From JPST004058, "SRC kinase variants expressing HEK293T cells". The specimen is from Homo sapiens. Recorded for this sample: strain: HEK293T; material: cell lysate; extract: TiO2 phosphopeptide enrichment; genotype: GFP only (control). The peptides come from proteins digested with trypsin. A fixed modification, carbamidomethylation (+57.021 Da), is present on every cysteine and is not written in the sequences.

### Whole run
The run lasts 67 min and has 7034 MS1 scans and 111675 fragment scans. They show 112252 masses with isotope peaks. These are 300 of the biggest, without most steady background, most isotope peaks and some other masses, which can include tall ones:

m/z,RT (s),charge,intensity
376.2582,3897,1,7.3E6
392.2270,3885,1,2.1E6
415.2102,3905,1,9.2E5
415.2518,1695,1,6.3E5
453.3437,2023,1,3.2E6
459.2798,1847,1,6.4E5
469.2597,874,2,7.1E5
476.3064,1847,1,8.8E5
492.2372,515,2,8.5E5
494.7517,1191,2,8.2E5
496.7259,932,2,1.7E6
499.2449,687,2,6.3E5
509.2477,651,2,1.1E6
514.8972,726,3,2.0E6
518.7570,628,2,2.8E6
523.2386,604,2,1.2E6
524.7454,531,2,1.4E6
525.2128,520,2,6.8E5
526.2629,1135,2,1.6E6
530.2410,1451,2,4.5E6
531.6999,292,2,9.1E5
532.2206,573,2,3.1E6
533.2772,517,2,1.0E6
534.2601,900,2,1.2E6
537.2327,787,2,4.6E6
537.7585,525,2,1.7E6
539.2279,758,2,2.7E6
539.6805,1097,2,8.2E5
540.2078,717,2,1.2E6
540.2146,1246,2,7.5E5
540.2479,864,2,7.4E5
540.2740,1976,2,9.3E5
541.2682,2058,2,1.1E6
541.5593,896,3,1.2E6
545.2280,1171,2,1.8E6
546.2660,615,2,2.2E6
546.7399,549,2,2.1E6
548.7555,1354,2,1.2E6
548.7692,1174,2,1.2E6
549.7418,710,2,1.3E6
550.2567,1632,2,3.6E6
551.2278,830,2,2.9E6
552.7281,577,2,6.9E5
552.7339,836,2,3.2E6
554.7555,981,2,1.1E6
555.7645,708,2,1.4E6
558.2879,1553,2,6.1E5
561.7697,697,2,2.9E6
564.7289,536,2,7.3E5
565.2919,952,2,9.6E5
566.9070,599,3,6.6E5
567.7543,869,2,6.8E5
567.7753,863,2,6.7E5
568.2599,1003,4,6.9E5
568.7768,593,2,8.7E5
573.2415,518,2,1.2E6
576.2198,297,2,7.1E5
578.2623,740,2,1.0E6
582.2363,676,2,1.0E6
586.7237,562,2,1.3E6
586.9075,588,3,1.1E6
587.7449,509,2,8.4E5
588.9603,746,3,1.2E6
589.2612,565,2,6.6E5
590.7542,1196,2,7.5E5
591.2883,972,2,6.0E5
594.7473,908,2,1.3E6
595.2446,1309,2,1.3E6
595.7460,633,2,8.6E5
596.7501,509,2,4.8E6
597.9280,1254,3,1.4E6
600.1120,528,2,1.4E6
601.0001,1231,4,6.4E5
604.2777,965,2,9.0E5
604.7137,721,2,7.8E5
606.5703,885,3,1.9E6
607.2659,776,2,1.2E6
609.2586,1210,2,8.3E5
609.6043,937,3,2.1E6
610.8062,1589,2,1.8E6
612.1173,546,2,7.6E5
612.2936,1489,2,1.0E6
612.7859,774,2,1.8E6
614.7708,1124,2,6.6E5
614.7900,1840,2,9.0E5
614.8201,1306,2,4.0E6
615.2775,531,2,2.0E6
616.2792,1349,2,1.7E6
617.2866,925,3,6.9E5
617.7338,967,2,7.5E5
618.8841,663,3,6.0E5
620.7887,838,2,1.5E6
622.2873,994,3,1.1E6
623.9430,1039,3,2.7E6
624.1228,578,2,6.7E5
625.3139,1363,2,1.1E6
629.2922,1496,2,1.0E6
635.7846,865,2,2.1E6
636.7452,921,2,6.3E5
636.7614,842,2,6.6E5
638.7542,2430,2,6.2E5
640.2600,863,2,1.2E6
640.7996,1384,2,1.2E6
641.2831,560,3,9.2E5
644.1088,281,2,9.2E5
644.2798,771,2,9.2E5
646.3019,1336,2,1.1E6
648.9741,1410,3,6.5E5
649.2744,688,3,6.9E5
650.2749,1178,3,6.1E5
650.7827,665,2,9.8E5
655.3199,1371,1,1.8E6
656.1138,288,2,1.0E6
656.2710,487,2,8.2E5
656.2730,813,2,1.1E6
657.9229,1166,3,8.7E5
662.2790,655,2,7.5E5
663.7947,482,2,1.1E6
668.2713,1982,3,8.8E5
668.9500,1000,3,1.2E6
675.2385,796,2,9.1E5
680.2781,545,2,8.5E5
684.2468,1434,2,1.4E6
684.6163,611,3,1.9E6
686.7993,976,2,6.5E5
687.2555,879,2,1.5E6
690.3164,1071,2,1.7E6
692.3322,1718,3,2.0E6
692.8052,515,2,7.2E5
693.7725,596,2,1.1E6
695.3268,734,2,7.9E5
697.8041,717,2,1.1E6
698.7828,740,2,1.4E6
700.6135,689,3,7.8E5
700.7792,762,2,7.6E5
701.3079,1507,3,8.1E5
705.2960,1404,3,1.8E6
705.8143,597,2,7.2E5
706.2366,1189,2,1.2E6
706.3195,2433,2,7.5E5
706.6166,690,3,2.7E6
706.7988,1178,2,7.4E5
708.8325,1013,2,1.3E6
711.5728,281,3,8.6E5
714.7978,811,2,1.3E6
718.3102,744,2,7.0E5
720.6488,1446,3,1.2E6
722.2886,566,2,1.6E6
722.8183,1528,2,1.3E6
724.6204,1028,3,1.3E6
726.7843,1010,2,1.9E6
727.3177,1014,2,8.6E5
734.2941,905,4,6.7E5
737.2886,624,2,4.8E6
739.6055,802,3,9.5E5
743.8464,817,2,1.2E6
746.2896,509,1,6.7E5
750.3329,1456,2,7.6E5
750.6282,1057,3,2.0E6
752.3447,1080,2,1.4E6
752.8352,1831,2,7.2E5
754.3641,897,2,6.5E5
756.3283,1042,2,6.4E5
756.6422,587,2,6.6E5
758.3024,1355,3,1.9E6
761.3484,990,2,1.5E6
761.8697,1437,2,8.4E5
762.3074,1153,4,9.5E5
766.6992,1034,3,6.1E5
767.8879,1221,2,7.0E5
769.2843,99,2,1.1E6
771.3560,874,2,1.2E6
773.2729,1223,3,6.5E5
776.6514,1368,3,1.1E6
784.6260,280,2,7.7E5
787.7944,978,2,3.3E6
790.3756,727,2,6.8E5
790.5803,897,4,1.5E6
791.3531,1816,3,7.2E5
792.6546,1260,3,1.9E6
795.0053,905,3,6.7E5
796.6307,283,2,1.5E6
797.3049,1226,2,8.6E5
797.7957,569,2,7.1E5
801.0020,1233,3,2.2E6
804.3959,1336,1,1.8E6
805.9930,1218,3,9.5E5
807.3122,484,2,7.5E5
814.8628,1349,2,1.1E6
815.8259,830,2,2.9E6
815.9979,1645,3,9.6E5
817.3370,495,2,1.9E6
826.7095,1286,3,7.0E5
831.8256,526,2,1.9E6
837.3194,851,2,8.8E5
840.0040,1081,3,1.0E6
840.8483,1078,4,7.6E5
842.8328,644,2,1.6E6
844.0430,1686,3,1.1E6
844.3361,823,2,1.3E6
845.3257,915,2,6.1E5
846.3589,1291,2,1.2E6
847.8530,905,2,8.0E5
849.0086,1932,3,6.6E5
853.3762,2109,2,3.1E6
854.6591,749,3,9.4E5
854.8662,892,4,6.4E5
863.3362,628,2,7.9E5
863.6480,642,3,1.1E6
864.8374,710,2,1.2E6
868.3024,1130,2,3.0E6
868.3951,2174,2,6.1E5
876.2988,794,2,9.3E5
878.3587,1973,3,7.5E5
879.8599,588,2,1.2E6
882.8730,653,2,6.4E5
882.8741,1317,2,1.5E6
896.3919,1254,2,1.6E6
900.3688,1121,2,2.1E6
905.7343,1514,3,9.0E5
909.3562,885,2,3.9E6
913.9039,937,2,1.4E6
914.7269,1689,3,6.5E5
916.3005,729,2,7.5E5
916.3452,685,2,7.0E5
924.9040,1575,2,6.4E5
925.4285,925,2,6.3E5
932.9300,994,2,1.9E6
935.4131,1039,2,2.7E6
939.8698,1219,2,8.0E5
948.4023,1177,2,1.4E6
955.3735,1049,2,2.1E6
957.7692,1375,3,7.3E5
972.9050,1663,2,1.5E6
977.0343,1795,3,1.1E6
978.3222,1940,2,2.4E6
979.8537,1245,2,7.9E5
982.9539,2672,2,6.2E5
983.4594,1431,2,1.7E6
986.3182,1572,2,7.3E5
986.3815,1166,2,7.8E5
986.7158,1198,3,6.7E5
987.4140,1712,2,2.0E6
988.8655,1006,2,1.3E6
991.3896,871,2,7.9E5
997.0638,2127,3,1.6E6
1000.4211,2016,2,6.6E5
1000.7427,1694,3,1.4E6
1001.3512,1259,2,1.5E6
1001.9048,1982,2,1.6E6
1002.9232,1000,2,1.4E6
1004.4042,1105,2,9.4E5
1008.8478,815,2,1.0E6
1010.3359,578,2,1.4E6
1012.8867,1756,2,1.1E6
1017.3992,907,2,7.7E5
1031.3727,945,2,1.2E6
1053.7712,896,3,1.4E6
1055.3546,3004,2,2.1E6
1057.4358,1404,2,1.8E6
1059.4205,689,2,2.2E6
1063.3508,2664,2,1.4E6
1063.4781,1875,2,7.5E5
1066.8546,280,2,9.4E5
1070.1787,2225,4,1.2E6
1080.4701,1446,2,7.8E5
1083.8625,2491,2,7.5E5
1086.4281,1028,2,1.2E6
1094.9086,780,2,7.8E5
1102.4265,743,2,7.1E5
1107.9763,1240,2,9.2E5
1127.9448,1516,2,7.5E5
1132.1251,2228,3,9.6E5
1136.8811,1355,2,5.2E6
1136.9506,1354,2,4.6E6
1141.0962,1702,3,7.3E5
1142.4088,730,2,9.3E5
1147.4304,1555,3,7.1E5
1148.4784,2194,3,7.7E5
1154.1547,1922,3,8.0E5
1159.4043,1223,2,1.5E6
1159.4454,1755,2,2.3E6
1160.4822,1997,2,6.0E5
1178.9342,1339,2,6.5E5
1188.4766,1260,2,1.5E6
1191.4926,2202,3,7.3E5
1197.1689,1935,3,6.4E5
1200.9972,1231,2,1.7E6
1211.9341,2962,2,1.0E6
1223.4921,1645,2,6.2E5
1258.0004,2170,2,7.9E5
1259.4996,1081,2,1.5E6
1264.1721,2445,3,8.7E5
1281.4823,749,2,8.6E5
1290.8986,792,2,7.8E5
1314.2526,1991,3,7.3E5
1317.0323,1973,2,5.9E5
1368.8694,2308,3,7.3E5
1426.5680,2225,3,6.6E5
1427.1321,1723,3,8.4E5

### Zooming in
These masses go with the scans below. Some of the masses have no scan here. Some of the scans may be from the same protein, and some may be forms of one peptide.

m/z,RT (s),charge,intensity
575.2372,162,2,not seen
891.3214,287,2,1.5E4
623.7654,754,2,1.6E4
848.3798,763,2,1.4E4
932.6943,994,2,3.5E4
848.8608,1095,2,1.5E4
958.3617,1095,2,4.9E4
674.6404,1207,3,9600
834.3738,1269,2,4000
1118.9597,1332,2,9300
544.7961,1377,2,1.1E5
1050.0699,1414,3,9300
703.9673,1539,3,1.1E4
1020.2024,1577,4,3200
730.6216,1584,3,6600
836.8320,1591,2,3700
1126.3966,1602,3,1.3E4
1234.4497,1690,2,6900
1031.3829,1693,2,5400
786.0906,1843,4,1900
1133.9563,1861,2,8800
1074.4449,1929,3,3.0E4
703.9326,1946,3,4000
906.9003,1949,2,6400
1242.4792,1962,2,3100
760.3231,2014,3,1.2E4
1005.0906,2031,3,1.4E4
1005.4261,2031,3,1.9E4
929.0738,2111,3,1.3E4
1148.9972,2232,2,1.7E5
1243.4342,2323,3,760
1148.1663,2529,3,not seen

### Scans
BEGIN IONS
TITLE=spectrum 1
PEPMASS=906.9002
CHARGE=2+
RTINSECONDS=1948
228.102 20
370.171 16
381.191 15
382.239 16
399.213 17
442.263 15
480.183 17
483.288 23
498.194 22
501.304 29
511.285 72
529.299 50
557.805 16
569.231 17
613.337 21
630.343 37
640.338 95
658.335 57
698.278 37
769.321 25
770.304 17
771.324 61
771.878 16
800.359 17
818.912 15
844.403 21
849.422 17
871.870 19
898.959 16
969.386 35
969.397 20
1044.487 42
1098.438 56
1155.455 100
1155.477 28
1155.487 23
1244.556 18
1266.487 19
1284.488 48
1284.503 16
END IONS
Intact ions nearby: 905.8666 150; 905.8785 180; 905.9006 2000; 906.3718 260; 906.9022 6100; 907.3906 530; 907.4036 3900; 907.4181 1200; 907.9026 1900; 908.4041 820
Leading candidate: ASLGSLEGEAEAEASS[Phospho]PK
Confidence in the match: 0.80
Other possibilities: ASLGSLEGEAEAEAS[Phospho]SPK (0.15)
Fragment ions for the leading candidate: 480.183 y4-H2O, 498.194 y4, 501.304 a6, 511.285 b6-H2O, 529.299 b6, 569.231 y5, 630.343 a7, 640.338 b7-H2O, 658.335 b7, 698.278 y6, 769.321 y7, 771.324 y15++, 844.403 b9, 969.397 y9, 1044.487 b11, 1098.438 y10, 1155.455 y11, 1244.556 b13, 1266.487 y12-H2O, 1284.503 y12

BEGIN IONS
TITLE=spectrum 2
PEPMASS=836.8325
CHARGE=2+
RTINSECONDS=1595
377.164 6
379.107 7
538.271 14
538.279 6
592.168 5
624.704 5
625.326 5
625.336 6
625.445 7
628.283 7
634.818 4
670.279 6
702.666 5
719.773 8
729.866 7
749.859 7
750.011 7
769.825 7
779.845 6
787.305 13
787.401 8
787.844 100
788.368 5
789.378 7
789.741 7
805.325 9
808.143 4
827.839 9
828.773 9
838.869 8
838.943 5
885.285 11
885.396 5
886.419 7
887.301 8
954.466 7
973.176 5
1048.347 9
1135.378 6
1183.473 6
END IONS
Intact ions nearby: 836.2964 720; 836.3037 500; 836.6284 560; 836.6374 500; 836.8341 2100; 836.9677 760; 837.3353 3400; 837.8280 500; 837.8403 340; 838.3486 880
Leading candidate: LTWHSYPS[Phospho]EDDDK
Confidence in the match: 0.90
Other possibilities: none
Fragment ions: 377.164 y3, 538.279 b4, 787.305 y7-H3PO4, 787.844 parent-H3PO4++, 788.368 b6, 885.285 y7, 1048.347 y8, 1135.378 y9

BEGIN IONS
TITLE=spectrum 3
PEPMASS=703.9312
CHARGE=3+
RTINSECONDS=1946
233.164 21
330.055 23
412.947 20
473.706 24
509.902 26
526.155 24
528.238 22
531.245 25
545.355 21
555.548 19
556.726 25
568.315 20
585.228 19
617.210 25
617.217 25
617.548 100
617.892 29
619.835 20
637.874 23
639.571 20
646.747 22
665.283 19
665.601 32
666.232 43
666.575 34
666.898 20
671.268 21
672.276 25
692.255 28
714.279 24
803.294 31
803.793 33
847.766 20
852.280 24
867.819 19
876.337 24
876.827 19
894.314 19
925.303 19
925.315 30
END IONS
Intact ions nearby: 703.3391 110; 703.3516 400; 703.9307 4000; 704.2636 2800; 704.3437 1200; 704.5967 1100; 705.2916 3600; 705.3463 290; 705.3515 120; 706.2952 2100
Leading candidate: IFFDTDDDDDM[Oxidation]PHS[Phospho]TSR
Confidence in the match: 0.20
Other possibilities: IFFDT[Phospho]DDDDDM[Oxidation]PHSTSR (0.20); IFFDTDDDDDM[Oxidation]PHSTS[Phospho]R (0.15); IFFDTDDDDDM[Oxidation]PHST[Phospho]SR (0.05); something else (0.40)
Fragment ions for the leading candidate: 233.164 a2, 617.210 y15+++, 666.232 y16+++, 671.268 parent-H3PO4+++, 876.337 y15-H3PO4++, 894.314 y7-NH3, 925.315 y15++

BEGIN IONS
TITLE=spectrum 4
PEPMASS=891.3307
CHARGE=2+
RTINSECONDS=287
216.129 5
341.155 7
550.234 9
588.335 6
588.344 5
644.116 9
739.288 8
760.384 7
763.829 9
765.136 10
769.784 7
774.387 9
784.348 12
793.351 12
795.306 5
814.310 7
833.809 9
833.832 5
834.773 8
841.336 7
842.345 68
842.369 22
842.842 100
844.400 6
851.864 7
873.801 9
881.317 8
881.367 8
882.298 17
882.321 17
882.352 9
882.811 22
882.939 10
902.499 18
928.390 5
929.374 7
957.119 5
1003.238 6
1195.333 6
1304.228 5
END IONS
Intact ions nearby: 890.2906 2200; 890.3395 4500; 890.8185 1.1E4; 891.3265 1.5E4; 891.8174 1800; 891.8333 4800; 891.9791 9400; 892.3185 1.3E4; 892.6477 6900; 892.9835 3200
Leading candidate: ADS[Phospho]DS[Phospho]EDKGEESKPK
Confidence in the match: 0.90
Other possibilities: none
Fragment ions: 588.335 y5, 765.136 b6, 774.387 y7, 842.345 parent-H3PO4++, 842.842 parent-H3PO4++ M+1, 882.321 parent-H2O++, 882.811 parent-NH3++, 902.499 y8

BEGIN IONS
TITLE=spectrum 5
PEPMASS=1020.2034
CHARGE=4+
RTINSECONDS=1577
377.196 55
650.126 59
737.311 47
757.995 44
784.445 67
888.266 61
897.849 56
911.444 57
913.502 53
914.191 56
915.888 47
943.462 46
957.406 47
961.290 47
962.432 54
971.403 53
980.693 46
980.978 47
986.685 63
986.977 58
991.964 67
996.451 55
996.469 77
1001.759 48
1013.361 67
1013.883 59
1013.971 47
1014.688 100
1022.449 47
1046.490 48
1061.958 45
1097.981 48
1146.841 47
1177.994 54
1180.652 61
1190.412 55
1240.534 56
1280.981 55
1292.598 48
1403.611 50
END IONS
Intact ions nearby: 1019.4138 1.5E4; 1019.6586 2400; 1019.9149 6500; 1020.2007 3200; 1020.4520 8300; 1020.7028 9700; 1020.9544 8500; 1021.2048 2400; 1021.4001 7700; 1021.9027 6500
Leading candidate: NVQQDNSEAGTQPQVQTDAQQTSQS[Phospho]PPSPELTSEENK
Confidence in the match: 0.25
Other possibilities: NVQQDNSEAGTQPQVQTDAQQTSQSPPS[Phospho]PELTSEENK (0.15); something else (0.60)
Fragment ions for the leading candidate: 1046.490 y9, 1403.611 y25++

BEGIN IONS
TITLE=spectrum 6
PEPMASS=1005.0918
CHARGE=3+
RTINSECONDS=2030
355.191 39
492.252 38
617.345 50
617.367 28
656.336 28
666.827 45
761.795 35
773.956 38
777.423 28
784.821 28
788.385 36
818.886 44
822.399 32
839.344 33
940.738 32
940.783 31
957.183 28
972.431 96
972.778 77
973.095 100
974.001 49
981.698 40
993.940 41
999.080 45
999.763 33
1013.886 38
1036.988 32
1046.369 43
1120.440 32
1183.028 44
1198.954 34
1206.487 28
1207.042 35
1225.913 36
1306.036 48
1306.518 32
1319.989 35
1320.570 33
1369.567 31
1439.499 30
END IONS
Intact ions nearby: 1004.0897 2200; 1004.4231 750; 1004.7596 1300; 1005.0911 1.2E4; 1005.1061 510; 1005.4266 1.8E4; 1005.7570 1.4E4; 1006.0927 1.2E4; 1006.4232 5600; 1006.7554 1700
Leading candidate: YLVDGTKPNAGSEEIS[Phospho]S[Phospho]EDDELVEEK
Confidence in the match: 0.80
Other possibilities: something else (0.20)
Fragment ions: 617.345 y5, 666.827 b13++, 777.423 b7, 822.399 b16-H3PO4++, 972.431 parent-H3PO4+++, 999.080 parent-H2O+++, 1198.954 b21++, 1206.487 b22-H3PO4++, 1320.570 b24-H3PO4++, 1369.567 b24++, 1439.499 y11

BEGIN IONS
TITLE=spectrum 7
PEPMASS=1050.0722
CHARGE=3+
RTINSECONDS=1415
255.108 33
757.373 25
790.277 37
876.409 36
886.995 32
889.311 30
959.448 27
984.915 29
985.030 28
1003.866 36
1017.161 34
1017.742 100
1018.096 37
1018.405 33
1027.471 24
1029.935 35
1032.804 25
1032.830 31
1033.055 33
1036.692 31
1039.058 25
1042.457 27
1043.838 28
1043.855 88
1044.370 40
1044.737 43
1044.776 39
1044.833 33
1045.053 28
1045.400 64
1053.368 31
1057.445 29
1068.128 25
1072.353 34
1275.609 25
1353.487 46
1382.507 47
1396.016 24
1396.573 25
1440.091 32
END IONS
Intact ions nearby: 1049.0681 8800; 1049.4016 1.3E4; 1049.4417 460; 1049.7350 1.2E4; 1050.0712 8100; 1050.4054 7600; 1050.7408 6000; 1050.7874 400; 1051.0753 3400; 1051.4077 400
Leading candidate: no reliable match

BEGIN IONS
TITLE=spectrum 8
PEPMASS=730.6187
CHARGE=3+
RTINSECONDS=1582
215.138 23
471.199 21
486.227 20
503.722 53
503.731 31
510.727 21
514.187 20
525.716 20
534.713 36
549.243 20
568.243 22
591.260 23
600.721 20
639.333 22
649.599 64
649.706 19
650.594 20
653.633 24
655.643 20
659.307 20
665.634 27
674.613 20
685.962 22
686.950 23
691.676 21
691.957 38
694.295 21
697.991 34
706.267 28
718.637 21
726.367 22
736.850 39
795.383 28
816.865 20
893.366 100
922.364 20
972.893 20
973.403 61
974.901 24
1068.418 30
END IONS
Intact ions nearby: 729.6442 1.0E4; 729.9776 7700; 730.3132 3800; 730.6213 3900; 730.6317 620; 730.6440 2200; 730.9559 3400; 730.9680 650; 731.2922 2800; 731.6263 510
Leading candidate: KDNQESS[Phospho]DAELS[Phospho]SSEYIK
Confidence in the match: 0.50
Other possibilities: KDNQES[Phospho]SDAELS[Phospho]SSEYIK (0.40); something else (0.10)
Fragment ions for the leading candidate: 486.227 b4, 503.731 y8++, 568.243 y9++, 639.333 y5, 726.367 y6, 795.383 y7-H3PO4, 893.366 y7, 973.403 b17-H3PO4++

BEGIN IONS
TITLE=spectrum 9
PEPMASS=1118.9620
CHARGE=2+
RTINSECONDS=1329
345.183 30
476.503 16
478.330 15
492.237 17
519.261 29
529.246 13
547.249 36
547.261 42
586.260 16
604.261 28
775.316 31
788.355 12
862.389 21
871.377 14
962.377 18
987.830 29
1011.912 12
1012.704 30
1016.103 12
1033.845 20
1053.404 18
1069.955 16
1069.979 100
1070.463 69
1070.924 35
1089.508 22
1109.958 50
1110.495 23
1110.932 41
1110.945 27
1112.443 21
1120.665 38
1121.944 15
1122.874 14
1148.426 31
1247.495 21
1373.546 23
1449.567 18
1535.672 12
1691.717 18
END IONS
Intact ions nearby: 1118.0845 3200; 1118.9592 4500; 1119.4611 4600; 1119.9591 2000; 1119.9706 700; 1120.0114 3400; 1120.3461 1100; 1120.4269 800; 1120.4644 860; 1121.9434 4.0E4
Leading candidate: TGGPAYGPSSDVSTAS[Phospho]ETESEK
Confidence in the match: 0.40
Other possibilities: TGGPAYGPSSDVSTASETES[Phospho]EK (0.30); TGGPAYGPSSDVSTASET[Phospho]ESEK (0.15); something else (0.15)
Fragment ions for the leading candidate: 345.183 y3-H2O, 492.237 y4, 529.246 b6-H2O, 547.249 b6, 586.260 b7-H2O, 604.261 b7, 788.355 b9, 862.389 y8-H3PO4, 1069.979 parent-H3PO4++, 1109.958 parent-H2O++, 1148.426 y10, 1247.495 y11, 1449.567 y13, 1535.672 y15-H3PO4

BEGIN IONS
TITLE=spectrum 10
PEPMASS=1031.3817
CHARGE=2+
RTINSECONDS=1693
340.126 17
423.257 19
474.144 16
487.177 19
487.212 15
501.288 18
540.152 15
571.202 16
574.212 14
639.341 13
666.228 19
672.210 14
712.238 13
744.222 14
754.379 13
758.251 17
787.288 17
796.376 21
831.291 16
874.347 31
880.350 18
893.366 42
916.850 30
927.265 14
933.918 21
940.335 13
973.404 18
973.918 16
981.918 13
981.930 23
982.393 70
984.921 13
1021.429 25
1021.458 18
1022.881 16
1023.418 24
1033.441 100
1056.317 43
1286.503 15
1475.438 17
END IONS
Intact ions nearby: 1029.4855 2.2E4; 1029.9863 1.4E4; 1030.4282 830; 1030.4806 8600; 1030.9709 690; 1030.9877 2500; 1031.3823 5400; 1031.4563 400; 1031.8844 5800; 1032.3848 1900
Leading candidate: DNQESS[Phospho]DAELSS[Phospho]SEYIK
Confidence in the match: 0.35
Other possibilities: DNQESS[Phospho]DAELS[Phospho]SSEYIK (0.35); DNQESS[Phospho]DAELSSS[Phospho]EYIK (0.10); DNQES[Phospho]SDAELSS[Phospho]SEYIK (0.05)
Fragment ions for the leading candidate: 340.126 b3-H2O, 423.257 y3, 487.177 b4, 574.212 b5, 639.341 y5, 758.251 b7-H3PO4, 893.366 y7, 916.850 y15++, 927.265 b8, 982.393 parent-H3PO4++, 1022.881 parent-NH3++, 1056.317 b9

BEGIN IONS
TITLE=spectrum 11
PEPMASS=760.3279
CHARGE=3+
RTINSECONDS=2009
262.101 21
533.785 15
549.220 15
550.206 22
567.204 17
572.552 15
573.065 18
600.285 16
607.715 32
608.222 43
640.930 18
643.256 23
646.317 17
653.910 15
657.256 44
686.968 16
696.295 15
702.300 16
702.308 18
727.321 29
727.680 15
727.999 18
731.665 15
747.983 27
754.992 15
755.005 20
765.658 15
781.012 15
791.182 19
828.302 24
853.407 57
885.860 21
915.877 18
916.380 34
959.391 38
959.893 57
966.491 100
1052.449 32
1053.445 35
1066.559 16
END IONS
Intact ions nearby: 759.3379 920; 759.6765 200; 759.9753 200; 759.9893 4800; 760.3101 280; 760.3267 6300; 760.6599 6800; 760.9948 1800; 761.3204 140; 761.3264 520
Leading candidate: RSSSAEES[Phospho]GQDVLENTFSQK
Confidence in the match: 0.45
Other possibilities: RSSS[Phospho]AEESGQDVLENTFSQK (0.15); RSS[Phospho]SAEESGQDVLENTFSQK (0.15); RS[Phospho]SSAEESGQDVLENTFSQK (0.15)
Fragment ions for the leading candidate: 262.101 SSS internal, 550.206 b10++, 600.285 b6-H2O, 607.715 b11++, 646.317 y11-NH3++, 657.256 b12++, 727.680 parent-H3PO4+++, 853.407 y7, 885.860 b16++, 959.391 b17++, 959.893 b17++ M+1, 966.491 y8, 1053.445 y19-NH3++

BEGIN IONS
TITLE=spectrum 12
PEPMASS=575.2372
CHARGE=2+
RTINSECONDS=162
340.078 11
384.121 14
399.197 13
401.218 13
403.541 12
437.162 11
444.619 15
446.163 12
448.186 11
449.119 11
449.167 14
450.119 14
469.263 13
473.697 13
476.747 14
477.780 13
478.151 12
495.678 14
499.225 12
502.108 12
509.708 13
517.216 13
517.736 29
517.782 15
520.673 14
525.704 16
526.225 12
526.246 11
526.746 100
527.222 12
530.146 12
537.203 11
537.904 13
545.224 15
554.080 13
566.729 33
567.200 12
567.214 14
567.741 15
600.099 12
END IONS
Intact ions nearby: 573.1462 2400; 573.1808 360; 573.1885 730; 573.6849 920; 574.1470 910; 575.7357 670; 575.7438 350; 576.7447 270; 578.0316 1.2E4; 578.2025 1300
Leading candidate: not identified

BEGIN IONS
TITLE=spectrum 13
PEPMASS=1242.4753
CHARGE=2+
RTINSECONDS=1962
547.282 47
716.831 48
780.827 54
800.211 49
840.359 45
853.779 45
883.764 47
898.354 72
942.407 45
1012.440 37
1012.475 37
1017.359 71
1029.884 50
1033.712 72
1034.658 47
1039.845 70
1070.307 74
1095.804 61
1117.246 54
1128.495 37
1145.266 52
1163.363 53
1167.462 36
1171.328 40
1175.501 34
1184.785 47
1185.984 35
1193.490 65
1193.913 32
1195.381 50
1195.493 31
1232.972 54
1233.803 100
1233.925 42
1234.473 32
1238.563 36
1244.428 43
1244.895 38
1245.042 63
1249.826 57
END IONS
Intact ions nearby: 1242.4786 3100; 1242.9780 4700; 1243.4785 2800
Leading candidate: S[Phospho]WDDSESSGTNLNIDNEDYSR
Confidence in the match: 0.25
Other possibilities: SWDDSES[Phospho]SGTNLNIDNEDYSR (0.15); SWDDSESS[Phospho]GTNLNIDNEDYSR (0.10); SWDDS[Phospho]ESSGTNLNIDNEDYSR (0.05); something else (0.45)
Fragment ions for the leading candidate: 800.211 b6, 898.354 y7, 942.407 y17-NH3++, 1193.490 parent-H3PO4++, 1238.563 y10

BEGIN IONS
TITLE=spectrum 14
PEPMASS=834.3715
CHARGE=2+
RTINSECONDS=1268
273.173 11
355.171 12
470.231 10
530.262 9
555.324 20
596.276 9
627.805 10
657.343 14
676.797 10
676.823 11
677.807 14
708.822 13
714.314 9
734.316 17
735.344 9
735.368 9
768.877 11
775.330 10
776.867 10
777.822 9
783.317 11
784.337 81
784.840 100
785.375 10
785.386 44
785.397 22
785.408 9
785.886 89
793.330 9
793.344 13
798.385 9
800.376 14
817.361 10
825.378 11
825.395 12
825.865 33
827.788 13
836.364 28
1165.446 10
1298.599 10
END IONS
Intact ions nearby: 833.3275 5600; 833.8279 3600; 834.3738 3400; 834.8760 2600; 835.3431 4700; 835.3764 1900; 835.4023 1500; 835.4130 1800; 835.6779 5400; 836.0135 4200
Leading candidate: unassigned

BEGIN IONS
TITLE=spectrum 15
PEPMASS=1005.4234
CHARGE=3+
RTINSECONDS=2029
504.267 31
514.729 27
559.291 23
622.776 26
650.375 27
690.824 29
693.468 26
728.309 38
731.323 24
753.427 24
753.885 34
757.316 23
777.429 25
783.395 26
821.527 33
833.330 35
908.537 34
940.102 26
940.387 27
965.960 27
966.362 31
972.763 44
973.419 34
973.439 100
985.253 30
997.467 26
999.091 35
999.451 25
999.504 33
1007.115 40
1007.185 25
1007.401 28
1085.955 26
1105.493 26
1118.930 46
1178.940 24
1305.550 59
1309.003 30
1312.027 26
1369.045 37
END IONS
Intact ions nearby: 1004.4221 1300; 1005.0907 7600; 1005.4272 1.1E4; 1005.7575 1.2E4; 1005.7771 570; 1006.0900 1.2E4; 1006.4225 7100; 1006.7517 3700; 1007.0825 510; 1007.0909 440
Leading candidate: YLVDGTKPNAGS[Phospho]EEIS[Phospho]SEDDELVEEK via the M+1 peak
Confidence in the match: 0.20
Other possibilities: YLVDGTKPNAGS[Phospho]EEISS[Phospho]EDDELVEEK via the M+1 peak (0.15); YLVDGTKPNAGSEEIS[Phospho]S[Phospho]EDDELVEEK via the M+1 peak (0.15); something else (0.50)
Fragment ions for the leading candidate: 504.267 y4, 777.429 b7, 999.091 parent-H2O+++, 1105.493 y9, 1118.930 y19++, 1369.045 y24++

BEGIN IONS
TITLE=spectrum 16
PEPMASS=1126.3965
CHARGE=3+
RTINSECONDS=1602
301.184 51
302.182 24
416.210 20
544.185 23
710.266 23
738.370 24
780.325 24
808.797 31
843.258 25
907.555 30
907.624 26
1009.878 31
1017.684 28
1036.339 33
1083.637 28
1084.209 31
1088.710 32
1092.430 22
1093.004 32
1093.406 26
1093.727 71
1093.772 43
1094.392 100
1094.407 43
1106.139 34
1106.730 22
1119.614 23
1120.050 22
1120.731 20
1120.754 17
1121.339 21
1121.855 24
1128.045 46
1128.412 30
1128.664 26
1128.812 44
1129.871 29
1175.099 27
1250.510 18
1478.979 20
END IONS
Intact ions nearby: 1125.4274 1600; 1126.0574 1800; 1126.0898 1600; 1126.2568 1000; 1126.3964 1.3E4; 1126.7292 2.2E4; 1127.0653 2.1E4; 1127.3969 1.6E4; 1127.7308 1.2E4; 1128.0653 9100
Leading candidate: no reliable match

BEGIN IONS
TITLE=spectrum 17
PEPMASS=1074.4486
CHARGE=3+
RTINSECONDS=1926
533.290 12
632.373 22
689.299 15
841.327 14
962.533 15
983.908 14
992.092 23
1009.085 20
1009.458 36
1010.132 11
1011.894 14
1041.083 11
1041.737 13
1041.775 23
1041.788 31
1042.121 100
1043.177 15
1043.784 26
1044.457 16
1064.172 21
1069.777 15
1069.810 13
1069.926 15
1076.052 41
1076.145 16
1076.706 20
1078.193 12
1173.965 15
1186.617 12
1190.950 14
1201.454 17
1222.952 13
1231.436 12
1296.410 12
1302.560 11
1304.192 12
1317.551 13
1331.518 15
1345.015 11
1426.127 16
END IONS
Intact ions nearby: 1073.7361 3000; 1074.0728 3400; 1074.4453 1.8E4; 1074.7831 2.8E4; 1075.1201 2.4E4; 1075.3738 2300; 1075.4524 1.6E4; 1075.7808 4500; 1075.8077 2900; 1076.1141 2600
Leading candidate: YLVDGTKPNAGS[Phospho]EEIS[Phospho]S[Phospho]EDDELVEEKK
Confidence in the match: 0.45
Other possibilities: something else (0.55)
Fragment ions: 533.290 y4, 632.373 y5, 1041.788 parent-H3PO4+++, 1042.121 parent-H3PO4+++ M+1, 1173.965 y20-H3PO4++, 1222.952 y20++, 1345.015 b23++

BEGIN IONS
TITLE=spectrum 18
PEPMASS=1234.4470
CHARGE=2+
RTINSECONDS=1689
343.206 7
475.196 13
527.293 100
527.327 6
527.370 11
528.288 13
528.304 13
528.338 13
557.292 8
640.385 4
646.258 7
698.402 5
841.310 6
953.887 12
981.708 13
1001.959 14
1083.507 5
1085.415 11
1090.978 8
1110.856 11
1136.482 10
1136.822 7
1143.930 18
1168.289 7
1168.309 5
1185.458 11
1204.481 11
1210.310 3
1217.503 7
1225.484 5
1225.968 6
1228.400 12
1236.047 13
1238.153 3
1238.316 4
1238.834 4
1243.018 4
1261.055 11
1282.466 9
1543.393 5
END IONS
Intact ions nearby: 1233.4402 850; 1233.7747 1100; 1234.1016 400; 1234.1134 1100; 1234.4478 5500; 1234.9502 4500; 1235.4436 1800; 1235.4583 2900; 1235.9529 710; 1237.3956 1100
Leading candidate: SNCLGTDEDS[Phospho]QDSS[Phospho]DGIPSAPR
Confidence in the match: 0.20
Other possibilities: SNCLGTDEDS[Phospho]QDS[Phospho]SDGIPSAPR (0.15); SNCLGT[Phospho]DEDSQDSS[Phospho]DGIPSAPR (0.10); SNCLGT[Phospho]DEDSQDS[Phospho]SDGIPSAPR (0.05); something else (0.50)
Fragment ions for the leading candidate: 343.206 y3, 475.196 b4, 527.293 y5, 640.385 y6, 646.258 y12-H2O++, 1083.507 y11-H3PO4, 1185.458 parent-H3PO4++

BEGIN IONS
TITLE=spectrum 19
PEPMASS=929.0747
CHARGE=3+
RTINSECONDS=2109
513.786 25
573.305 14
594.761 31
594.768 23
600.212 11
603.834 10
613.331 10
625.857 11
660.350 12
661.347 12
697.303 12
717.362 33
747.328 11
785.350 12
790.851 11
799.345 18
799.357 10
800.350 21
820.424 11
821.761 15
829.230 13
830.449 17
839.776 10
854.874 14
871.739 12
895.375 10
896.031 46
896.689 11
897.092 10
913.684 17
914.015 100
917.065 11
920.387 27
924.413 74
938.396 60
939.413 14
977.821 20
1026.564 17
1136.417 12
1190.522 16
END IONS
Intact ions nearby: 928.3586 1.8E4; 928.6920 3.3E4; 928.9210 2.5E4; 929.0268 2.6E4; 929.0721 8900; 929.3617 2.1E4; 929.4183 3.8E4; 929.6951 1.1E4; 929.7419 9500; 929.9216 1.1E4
Leading candidate: EDSRGS[Phospho]LIPEGATGFPDQGNTGENTR
Confidence in the match: 0.35
Other possibilities: EDS[Phospho]RGSLIPEGATGFPDQGNTGENTR (0.25); something else (0.40)
Fragment ions for the leading candidate: 594.768 y11++, 697.303 b13++, 747.328 y14++, 799.345 b15++, 920.387 b8-H2O, 924.413 y18++, 938.396 b8

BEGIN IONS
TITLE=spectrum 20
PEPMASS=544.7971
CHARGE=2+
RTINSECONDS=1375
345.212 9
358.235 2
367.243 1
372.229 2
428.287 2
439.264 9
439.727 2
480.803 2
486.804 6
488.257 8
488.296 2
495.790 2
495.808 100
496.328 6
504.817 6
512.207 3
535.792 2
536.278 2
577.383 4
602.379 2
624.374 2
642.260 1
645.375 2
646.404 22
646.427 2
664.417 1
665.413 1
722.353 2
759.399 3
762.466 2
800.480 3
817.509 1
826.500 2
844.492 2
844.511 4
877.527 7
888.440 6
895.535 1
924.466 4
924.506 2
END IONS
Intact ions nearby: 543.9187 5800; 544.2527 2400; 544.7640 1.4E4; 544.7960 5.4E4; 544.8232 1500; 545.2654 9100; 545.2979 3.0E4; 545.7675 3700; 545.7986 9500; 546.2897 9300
Leading candidate: IPRPLS[Phospho]PTK
Confidence in the match: 0.60
Other possibilities: LPRPLS[Phospho]PTK (0.40)
Fragment ions for the leading candidate: 345.212 y3, 367.243 b3, 372.229 b7-H3PO4++, 439.264 y8-H3PO4++, 439.727 y7++, 488.257 y8++, 495.808 parent-H3PO4++, 512.207 y4, 535.792 parent-H2O++, 536.278 parent-NH3++, 577.383 b5, 624.374 y6-H3PO4, 646.404 b6-H3PO4, 722.353 y6, 844.511 b8-H3PO4, 877.527 y8-H3PO4, 924.466 b8-H2O

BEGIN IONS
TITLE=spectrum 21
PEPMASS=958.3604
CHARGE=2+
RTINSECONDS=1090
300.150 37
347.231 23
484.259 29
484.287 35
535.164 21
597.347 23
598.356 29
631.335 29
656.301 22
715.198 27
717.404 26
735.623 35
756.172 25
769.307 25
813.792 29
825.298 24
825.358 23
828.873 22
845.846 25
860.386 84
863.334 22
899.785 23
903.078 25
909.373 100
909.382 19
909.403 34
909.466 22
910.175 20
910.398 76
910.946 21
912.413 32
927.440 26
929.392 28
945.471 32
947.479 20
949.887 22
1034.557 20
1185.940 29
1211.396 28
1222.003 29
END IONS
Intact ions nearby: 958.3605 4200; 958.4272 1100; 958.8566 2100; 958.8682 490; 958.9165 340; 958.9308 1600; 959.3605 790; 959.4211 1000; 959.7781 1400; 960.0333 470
Leading candidate: AGYST[Phospho]DES[Phospho]SSSSLHATR
Confidence in the match: 0.10
Other possibilities: AGYS[Phospho]TDES[Phospho]SSSSLHATR (0.10); AGY[Phospho]STDES[Phospho]SSSSLHATR (0.05); something else (0.75)
Fragment ions for the leading candidate: 484.259 y4, 597.347 y5, 909.373 parent-H3PO4++, 945.471 y9

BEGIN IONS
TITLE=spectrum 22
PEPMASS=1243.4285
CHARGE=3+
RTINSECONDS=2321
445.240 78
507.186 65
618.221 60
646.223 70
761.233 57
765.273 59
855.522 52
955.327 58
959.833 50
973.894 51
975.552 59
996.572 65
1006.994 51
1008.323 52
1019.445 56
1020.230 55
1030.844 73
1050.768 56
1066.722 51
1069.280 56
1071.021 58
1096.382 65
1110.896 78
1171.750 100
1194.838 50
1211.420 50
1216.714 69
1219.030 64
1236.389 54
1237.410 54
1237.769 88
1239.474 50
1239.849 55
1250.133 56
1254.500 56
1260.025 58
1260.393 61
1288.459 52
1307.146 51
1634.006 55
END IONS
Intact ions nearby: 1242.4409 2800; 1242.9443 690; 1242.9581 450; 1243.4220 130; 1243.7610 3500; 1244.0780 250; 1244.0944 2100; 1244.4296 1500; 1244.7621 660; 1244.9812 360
Leading candidate: VYS[Phospho]LPDGTFS[Phospho]SDEDEEEEEEEEEEEEEEET
Confidence in the match: 0.15
Other possibilities: VYS[Phospho]LPDGTFSS[Phospho]DEDEEEEEEEEEEEEEEET (0.10); VYSLPDGTFS[Phospho]S[Phospho]DEDEEEEEEEEEEEEEEET (0.10); VYS[Phospho]LPDGT[Phospho]FSSDEDEEEEEEEEEEEEEEET (0.05); something else (0.60)
Fragment ions for the leading candidate: 445.240 b4-H3PO4, 507.186 y4, 618.221 y5-H2O, 765.273 y6, 1237.410 parent-H2O+++, 1237.769 parent-NH3+++

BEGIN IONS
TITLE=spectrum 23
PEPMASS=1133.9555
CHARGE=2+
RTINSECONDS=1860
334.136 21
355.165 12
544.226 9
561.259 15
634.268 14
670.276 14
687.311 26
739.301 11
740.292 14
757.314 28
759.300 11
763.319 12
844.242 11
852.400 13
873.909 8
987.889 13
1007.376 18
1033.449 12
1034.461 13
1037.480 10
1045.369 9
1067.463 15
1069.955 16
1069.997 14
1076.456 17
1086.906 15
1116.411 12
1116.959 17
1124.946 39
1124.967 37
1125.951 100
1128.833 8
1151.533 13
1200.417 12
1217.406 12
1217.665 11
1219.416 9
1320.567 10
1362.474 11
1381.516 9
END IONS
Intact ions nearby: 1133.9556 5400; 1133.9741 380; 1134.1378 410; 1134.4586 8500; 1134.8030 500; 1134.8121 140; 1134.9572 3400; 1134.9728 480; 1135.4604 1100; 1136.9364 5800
Leading candidate: QPFADQSLYTADS[Phospho]ENEEDK
Confidence in the match: 0.85
Other possibilities: something else (0.15)
Fragment ions: 634.268 y5, 670.276 b6-NH3, 687.311 b6, 757.314 b7-NH3, 763.319 y6, 1033.449 b9-NH3, 1124.946 parent-H2O++, 1151.533 b10, 1200.417 y10-NH3, 1217.406 y10, 1320.567 b12-NH3, 1362.474 y11-H2O

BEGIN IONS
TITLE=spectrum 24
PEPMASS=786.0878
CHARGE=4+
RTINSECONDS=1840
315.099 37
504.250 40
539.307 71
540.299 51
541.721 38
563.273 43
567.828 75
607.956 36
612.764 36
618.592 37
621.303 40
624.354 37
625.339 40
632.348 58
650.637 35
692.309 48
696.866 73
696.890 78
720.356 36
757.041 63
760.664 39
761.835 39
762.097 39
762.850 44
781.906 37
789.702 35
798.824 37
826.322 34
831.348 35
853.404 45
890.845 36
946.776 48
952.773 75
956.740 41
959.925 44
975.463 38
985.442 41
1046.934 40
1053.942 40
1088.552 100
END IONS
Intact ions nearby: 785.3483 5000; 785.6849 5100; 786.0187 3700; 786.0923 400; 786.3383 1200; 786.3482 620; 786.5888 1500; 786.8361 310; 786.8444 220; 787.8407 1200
Leading candidate: GMAYGHIDSYGADDS[Phospho]EEEGAGPVERPPVR
Confidence in the match: 0.25
Other possibilities: GMAYGHIDS[Phospho]YGADDSEEEGAGPVERPPVR (0.20); GMAYGHIDSY[Phospho]GADDSEEEGAGPVERPPVR (0.10); something else (0.45)
Fragment ions for the leading candidate: 539.307 y10++, 567.828 y11++, 632.348 y12++, 696.866 y13++, 826.322 b16-H3PO4++, 853.404 y16-H3PO4++, 890.845 b17-H3PO4++, 956.740 b27+++, 959.925 y17++

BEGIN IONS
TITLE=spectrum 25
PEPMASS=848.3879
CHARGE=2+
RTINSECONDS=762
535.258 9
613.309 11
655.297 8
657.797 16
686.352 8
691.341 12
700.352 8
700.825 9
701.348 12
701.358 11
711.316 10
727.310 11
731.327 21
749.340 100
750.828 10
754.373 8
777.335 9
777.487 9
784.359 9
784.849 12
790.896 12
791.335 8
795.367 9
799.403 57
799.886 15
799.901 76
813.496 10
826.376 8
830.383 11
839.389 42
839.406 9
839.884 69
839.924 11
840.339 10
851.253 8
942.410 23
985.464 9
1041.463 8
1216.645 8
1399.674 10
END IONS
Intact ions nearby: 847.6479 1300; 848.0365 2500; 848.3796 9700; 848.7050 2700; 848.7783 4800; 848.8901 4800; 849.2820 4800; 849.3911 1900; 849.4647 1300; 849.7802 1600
Leading candidate: PTPSGTNVGSSGRS[Phospho]PSK
Confidence in the match: 0.50
Other possibilities: PTPSGTNVGSSGRSPS[Phospho]K (0.10); something else (0.40)
Fragment ions for the leading candidate: 655.297 b7, 700.352 y15-H3PO4++, 700.825 y14++, 711.316 y6, 749.340 y15++, 754.373 b8, 791.335 y16-NH3++, 799.403 parent-H3PO4++, 799.901 parent-H3PO4++ M+1, 839.389 parent-H2O++, 839.884 parent-NH3++, 942.410 y9, 985.464 b11, 1041.463 y10, 1399.674 y15-H3PO4

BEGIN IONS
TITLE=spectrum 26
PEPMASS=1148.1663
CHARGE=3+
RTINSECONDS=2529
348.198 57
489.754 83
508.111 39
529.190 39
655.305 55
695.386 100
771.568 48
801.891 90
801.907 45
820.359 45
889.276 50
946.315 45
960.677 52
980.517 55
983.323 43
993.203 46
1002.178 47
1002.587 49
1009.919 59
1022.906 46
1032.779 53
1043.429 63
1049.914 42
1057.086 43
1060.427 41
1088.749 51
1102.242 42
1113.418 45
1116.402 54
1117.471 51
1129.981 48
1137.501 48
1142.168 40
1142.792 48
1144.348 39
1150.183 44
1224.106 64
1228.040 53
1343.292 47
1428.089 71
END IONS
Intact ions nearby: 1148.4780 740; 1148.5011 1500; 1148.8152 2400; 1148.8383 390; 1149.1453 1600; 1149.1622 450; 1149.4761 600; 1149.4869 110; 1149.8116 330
Leading candidate: DPDSNPYS[Phospho]LLDTSEPEPPVDSEPGEPPPASAR
Confidence in the match: 0.25
Other possibilities: DPDSNPY[Phospho]SLLDTSEPEPPVDSEPGEPPPASAR (0.20); DPDSNPYSLLDTS[Phospho]EPEPPVDSEPGEPPPASAR (0.10); something else (0.45)
Fragment ions for the leading candidate: 348.198 y7++, 489.754 y10++, 529.190 b5, 655.305 y13++, 695.386 y7, 801.891 y16++, 1142.168 parent-H2O+++

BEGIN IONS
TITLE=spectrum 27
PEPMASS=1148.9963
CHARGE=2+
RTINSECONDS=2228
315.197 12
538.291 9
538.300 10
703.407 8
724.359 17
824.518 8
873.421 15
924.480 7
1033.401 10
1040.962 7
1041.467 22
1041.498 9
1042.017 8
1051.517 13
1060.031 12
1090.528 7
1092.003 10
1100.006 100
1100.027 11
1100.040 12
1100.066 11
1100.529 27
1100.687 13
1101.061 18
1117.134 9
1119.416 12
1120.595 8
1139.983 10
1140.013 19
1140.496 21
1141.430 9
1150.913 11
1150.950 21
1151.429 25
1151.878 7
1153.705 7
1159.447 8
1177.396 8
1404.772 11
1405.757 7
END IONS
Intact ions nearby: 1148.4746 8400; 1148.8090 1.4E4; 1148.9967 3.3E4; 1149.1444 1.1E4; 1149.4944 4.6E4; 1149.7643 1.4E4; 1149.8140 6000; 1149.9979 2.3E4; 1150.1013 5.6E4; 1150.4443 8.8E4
Leading candidate: TDGS[Phospho]IS[Phospho]GDRQPVTVADYISR
Confidence in the match: 0.80
Other possibilities: T[Phospho]DGS[Phospho]ISGDRQPVTVADYISR (0.05); something else (0.15)
Fragment ions for the leading candidate: 538.300 y4, 724.359 y6, 924.480 y8, 1040.962 y18++, 1100.006 parent-H3PO4++, 1120.595 y10, 1140.496 parent-NH3++, 1177.396 b10, 1404.772 y12

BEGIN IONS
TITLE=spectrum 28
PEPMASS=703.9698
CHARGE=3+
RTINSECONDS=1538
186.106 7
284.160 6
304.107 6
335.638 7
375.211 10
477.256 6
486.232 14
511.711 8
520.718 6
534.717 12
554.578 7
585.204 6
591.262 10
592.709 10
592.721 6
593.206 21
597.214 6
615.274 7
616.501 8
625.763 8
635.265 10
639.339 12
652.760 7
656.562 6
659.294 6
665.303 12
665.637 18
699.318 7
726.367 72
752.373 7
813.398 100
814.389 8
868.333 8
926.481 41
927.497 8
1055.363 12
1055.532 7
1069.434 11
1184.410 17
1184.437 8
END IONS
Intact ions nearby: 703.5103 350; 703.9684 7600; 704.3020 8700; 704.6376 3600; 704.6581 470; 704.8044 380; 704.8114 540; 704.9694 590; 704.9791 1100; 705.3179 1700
Leading candidate: KDNQESS[Phospho]DAELSSSEYIK
Confidence in the match: 0.55
Other possibilities: KDNQES[Phospho]SDAELSSSEYIK (0.35)
Fragment ions for the leading candidate: 486.232 b4, 592.709 b10++, 615.274 b5, 639.339 y5, 699.318 y13-H3PO4++, 726.367 y6, 813.398 y7, 926.481 y8, 1055.363 b9, 1055.532 y9, 1184.410 b10

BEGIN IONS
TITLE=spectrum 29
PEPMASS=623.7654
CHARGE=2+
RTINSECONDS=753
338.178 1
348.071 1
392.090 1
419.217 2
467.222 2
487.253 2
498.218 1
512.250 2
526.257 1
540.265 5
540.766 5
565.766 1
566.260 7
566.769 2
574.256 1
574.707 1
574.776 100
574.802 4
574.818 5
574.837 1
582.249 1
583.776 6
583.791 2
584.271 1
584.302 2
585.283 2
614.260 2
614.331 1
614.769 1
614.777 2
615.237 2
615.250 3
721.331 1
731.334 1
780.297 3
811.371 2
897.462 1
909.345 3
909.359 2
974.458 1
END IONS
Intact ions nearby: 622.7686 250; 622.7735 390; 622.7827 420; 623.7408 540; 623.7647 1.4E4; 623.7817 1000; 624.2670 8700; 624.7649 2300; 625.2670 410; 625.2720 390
Leading candidate: S[Phospho]GGQVRDEYR
Confidence in the match: 0.99
Other possibilities: none
Fragment ions: 338.178 y2, 392.090 b4-H2O, 419.217 y6++, 467.222 y3, 540.265 y9++, 540.766 y9++ M+1, 574.776 parent-H3PO4++, 582.249 y4, 614.769 parent-H2O++, 615.250 parent-NH3++, 721.331 y5-NH3, 780.297 b7, 811.371 b8-H3PO4, 909.345 b8

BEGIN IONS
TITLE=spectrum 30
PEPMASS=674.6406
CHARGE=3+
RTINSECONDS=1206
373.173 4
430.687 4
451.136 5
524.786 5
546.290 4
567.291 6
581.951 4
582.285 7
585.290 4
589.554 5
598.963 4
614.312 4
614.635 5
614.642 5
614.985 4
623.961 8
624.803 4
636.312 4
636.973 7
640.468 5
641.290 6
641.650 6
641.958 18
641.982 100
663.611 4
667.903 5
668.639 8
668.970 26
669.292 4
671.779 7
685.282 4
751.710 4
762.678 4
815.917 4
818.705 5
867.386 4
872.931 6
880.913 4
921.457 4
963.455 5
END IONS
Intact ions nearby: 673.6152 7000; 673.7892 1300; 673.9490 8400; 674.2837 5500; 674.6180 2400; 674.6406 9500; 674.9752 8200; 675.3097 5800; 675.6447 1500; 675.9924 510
Leading candidate: T[Phospho]PNGPNIDKKEEDLEDK
Confidence in the match: 0.60
Other possibilities: something else (0.40)
Fragment ions: 373.173 y3-H2O, 430.687 y7-NH3++, 567.291 y9++, 581.951 y15+++, 582.285 y15+++ M+1, 624.803 y10++, 641.982 parent-H3PO4+++, 668.639 parent-H2O+++, 668.970 parent-NH3+++

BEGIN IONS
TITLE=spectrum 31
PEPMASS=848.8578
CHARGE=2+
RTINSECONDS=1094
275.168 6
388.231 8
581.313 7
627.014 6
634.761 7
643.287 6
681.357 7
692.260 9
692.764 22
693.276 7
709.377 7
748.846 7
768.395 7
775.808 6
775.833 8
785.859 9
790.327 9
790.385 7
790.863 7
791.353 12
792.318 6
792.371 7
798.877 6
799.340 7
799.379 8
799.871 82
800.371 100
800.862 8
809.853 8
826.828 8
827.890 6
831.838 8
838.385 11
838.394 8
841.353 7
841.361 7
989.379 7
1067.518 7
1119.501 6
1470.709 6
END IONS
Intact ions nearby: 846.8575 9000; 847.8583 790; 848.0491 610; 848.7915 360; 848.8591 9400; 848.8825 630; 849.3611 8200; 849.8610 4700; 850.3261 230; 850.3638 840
Leading candidate: LSLHEEEGS[Phospho]SGSEQK
Confidence in the match: 0.35
Other possibilities: LSLHEEEGSSGS[Phospho]EQK (0.30); LSLHEEEGSS[Phospho]GSEQK (0.25)
Fragment ions for the leading candidate: 692.260 y12++, 775.808 b14++, 792.318 y14++, 799.871 parent-H3PO4++, 800.371 parent-H3PO4++ M+1, 838.394 b7

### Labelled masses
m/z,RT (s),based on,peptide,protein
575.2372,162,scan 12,no label,-
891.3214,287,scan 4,ADS[Phospho]DS[Phospho]EDKGEESKPK,CBX1
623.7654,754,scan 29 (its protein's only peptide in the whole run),S[Phospho]GGQVRDEYR,NCBP2 (rests on one peptide)
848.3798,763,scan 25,PTPSGTNVGSSGRS[Phospho]PSK (only a guess),"SEC61B, if the peptide is right"
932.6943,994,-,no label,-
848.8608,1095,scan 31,LSLHEEEGS[Phospho]SGSEQK (site uncertain),ANK3
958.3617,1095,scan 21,AGYST[Phospho]DES[Phospho]SSSSLHATR (only a guess),"FXR2, if the peptide is right"
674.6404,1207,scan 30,T[Phospho]PNGPNIDKKEEDLEDK (uncertain),"HSPH1, if the peptide is right"
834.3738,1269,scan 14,no label,-
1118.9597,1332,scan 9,TGGPAYGPSSDVSTAS[Phospho]ETESEK (site uncertain),FXR2
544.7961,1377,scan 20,IPRPLS[Phospho]PTK (I or L uncertain),TP53BP2 (or a close relative)
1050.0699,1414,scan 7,no label,-
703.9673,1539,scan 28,KDNQESS[Phospho]DAELSSSEYIK (site uncertain),CHAMP1
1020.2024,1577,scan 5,NVQQDNSEAGTQPQVQTDAQQTSQS[Phospho]PPSPELTSEENK (only a guess),"HSPH1, if the peptide is right"
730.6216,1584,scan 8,KDNQESS[Phospho]DAELS[Phospho]SSEYIK (site uncertain),CHAMP1
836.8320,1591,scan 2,LTWHSYPS[Phospho]EDDDK,CBX1
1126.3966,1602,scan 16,no label,-
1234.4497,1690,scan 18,SNCLGTDEDS[Phospho]QDSS[Phospho]DGIPSAPR (only a guess),"KAT5, if the peptide is right"
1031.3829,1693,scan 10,DNQESS[Phospho]DAELSS[Phospho]SEYIK (site uncertain),CHAMP1
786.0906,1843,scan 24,GMAYGHIDSYGADDS[Phospho]EEEGAGPVERPPVR (only a guess),"PJA1, if the peptide is right"
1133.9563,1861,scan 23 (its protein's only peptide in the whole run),QPFADQSLYTADS[Phospho]ENEEDK,KDM7A (rests on one peptide)
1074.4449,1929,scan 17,YLVDGTKPNAGS[Phospho]EEIS[Phospho]S[Phospho]EDDELVEEKK (only a guess),"AATF, if the peptide is right"
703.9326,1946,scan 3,IFFDTDDDDDM[Oxidation]PHS[Phospho]TSR (only a guess),"PJA1, if the peptide is right"
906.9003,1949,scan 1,ASLGSLEGEAEAEASS[Phospho]PK (site uncertain),AHNAK
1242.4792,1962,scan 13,S[Phospho]WDDSESSGTNLNIDNEDYSR (only a guess),"PJA1, if the peptide is right"
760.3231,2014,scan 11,RSSSAEES[Phospho]GQDVLENTFSQK (site uncertain),GOLGB1
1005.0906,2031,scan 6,YLVDGTKPNAGSEEIS[Phospho]S[Phospho]EDDELVEEK (uncertain),"AATF, if the peptide is right"
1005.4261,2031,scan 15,YLVDGTKPNAGS[Phospho]EEIS[Phospho]SEDDELVEEK via the M+1 peak (only a guess),"AATF, if the peptide is right"
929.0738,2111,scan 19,EDSRGS[Phospho]LIPEGATGFPDQGNTGENTR (only a guess),"DOCK11, if the peptide is right"
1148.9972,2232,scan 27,TDGS[Phospho]IS[Phospho]GDRQPVTVADYISR (site uncertain),FXR2
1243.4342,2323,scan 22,VYS[Phospho]LPDGTFS[Phospho]SDEDEEEEEEEEEEEEEEET (only a guess),"EIF3D, if the peptide is right"
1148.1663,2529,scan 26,DPDSNPYS[Phospho]LLDTSEPEPPVDSEPGEPPPASAR (only a guess),"FXR2, if the peptide is right"

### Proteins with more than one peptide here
- Scans 2 and 4: 2 peptides of Chromobox protein homolog 1 (CBX1, P83916). These scans cover residues 87-101 and 168-180 of its 185 residues.
- Scans 8, 10 and 28: 2 peptides of Chromosome alignment-maintaining phosphoprotein 1 (CHAMP1, Q96JM3). These scans cover residues 621-638 of its 812 residues.
- Scans 9 and 27: 2 peptides of RNA-binding protein FXR2 (FXR2, P51116). These scans cover residues 438-459 and 598-617 of its 673 residues. Scans 21 and 26 may belong here too.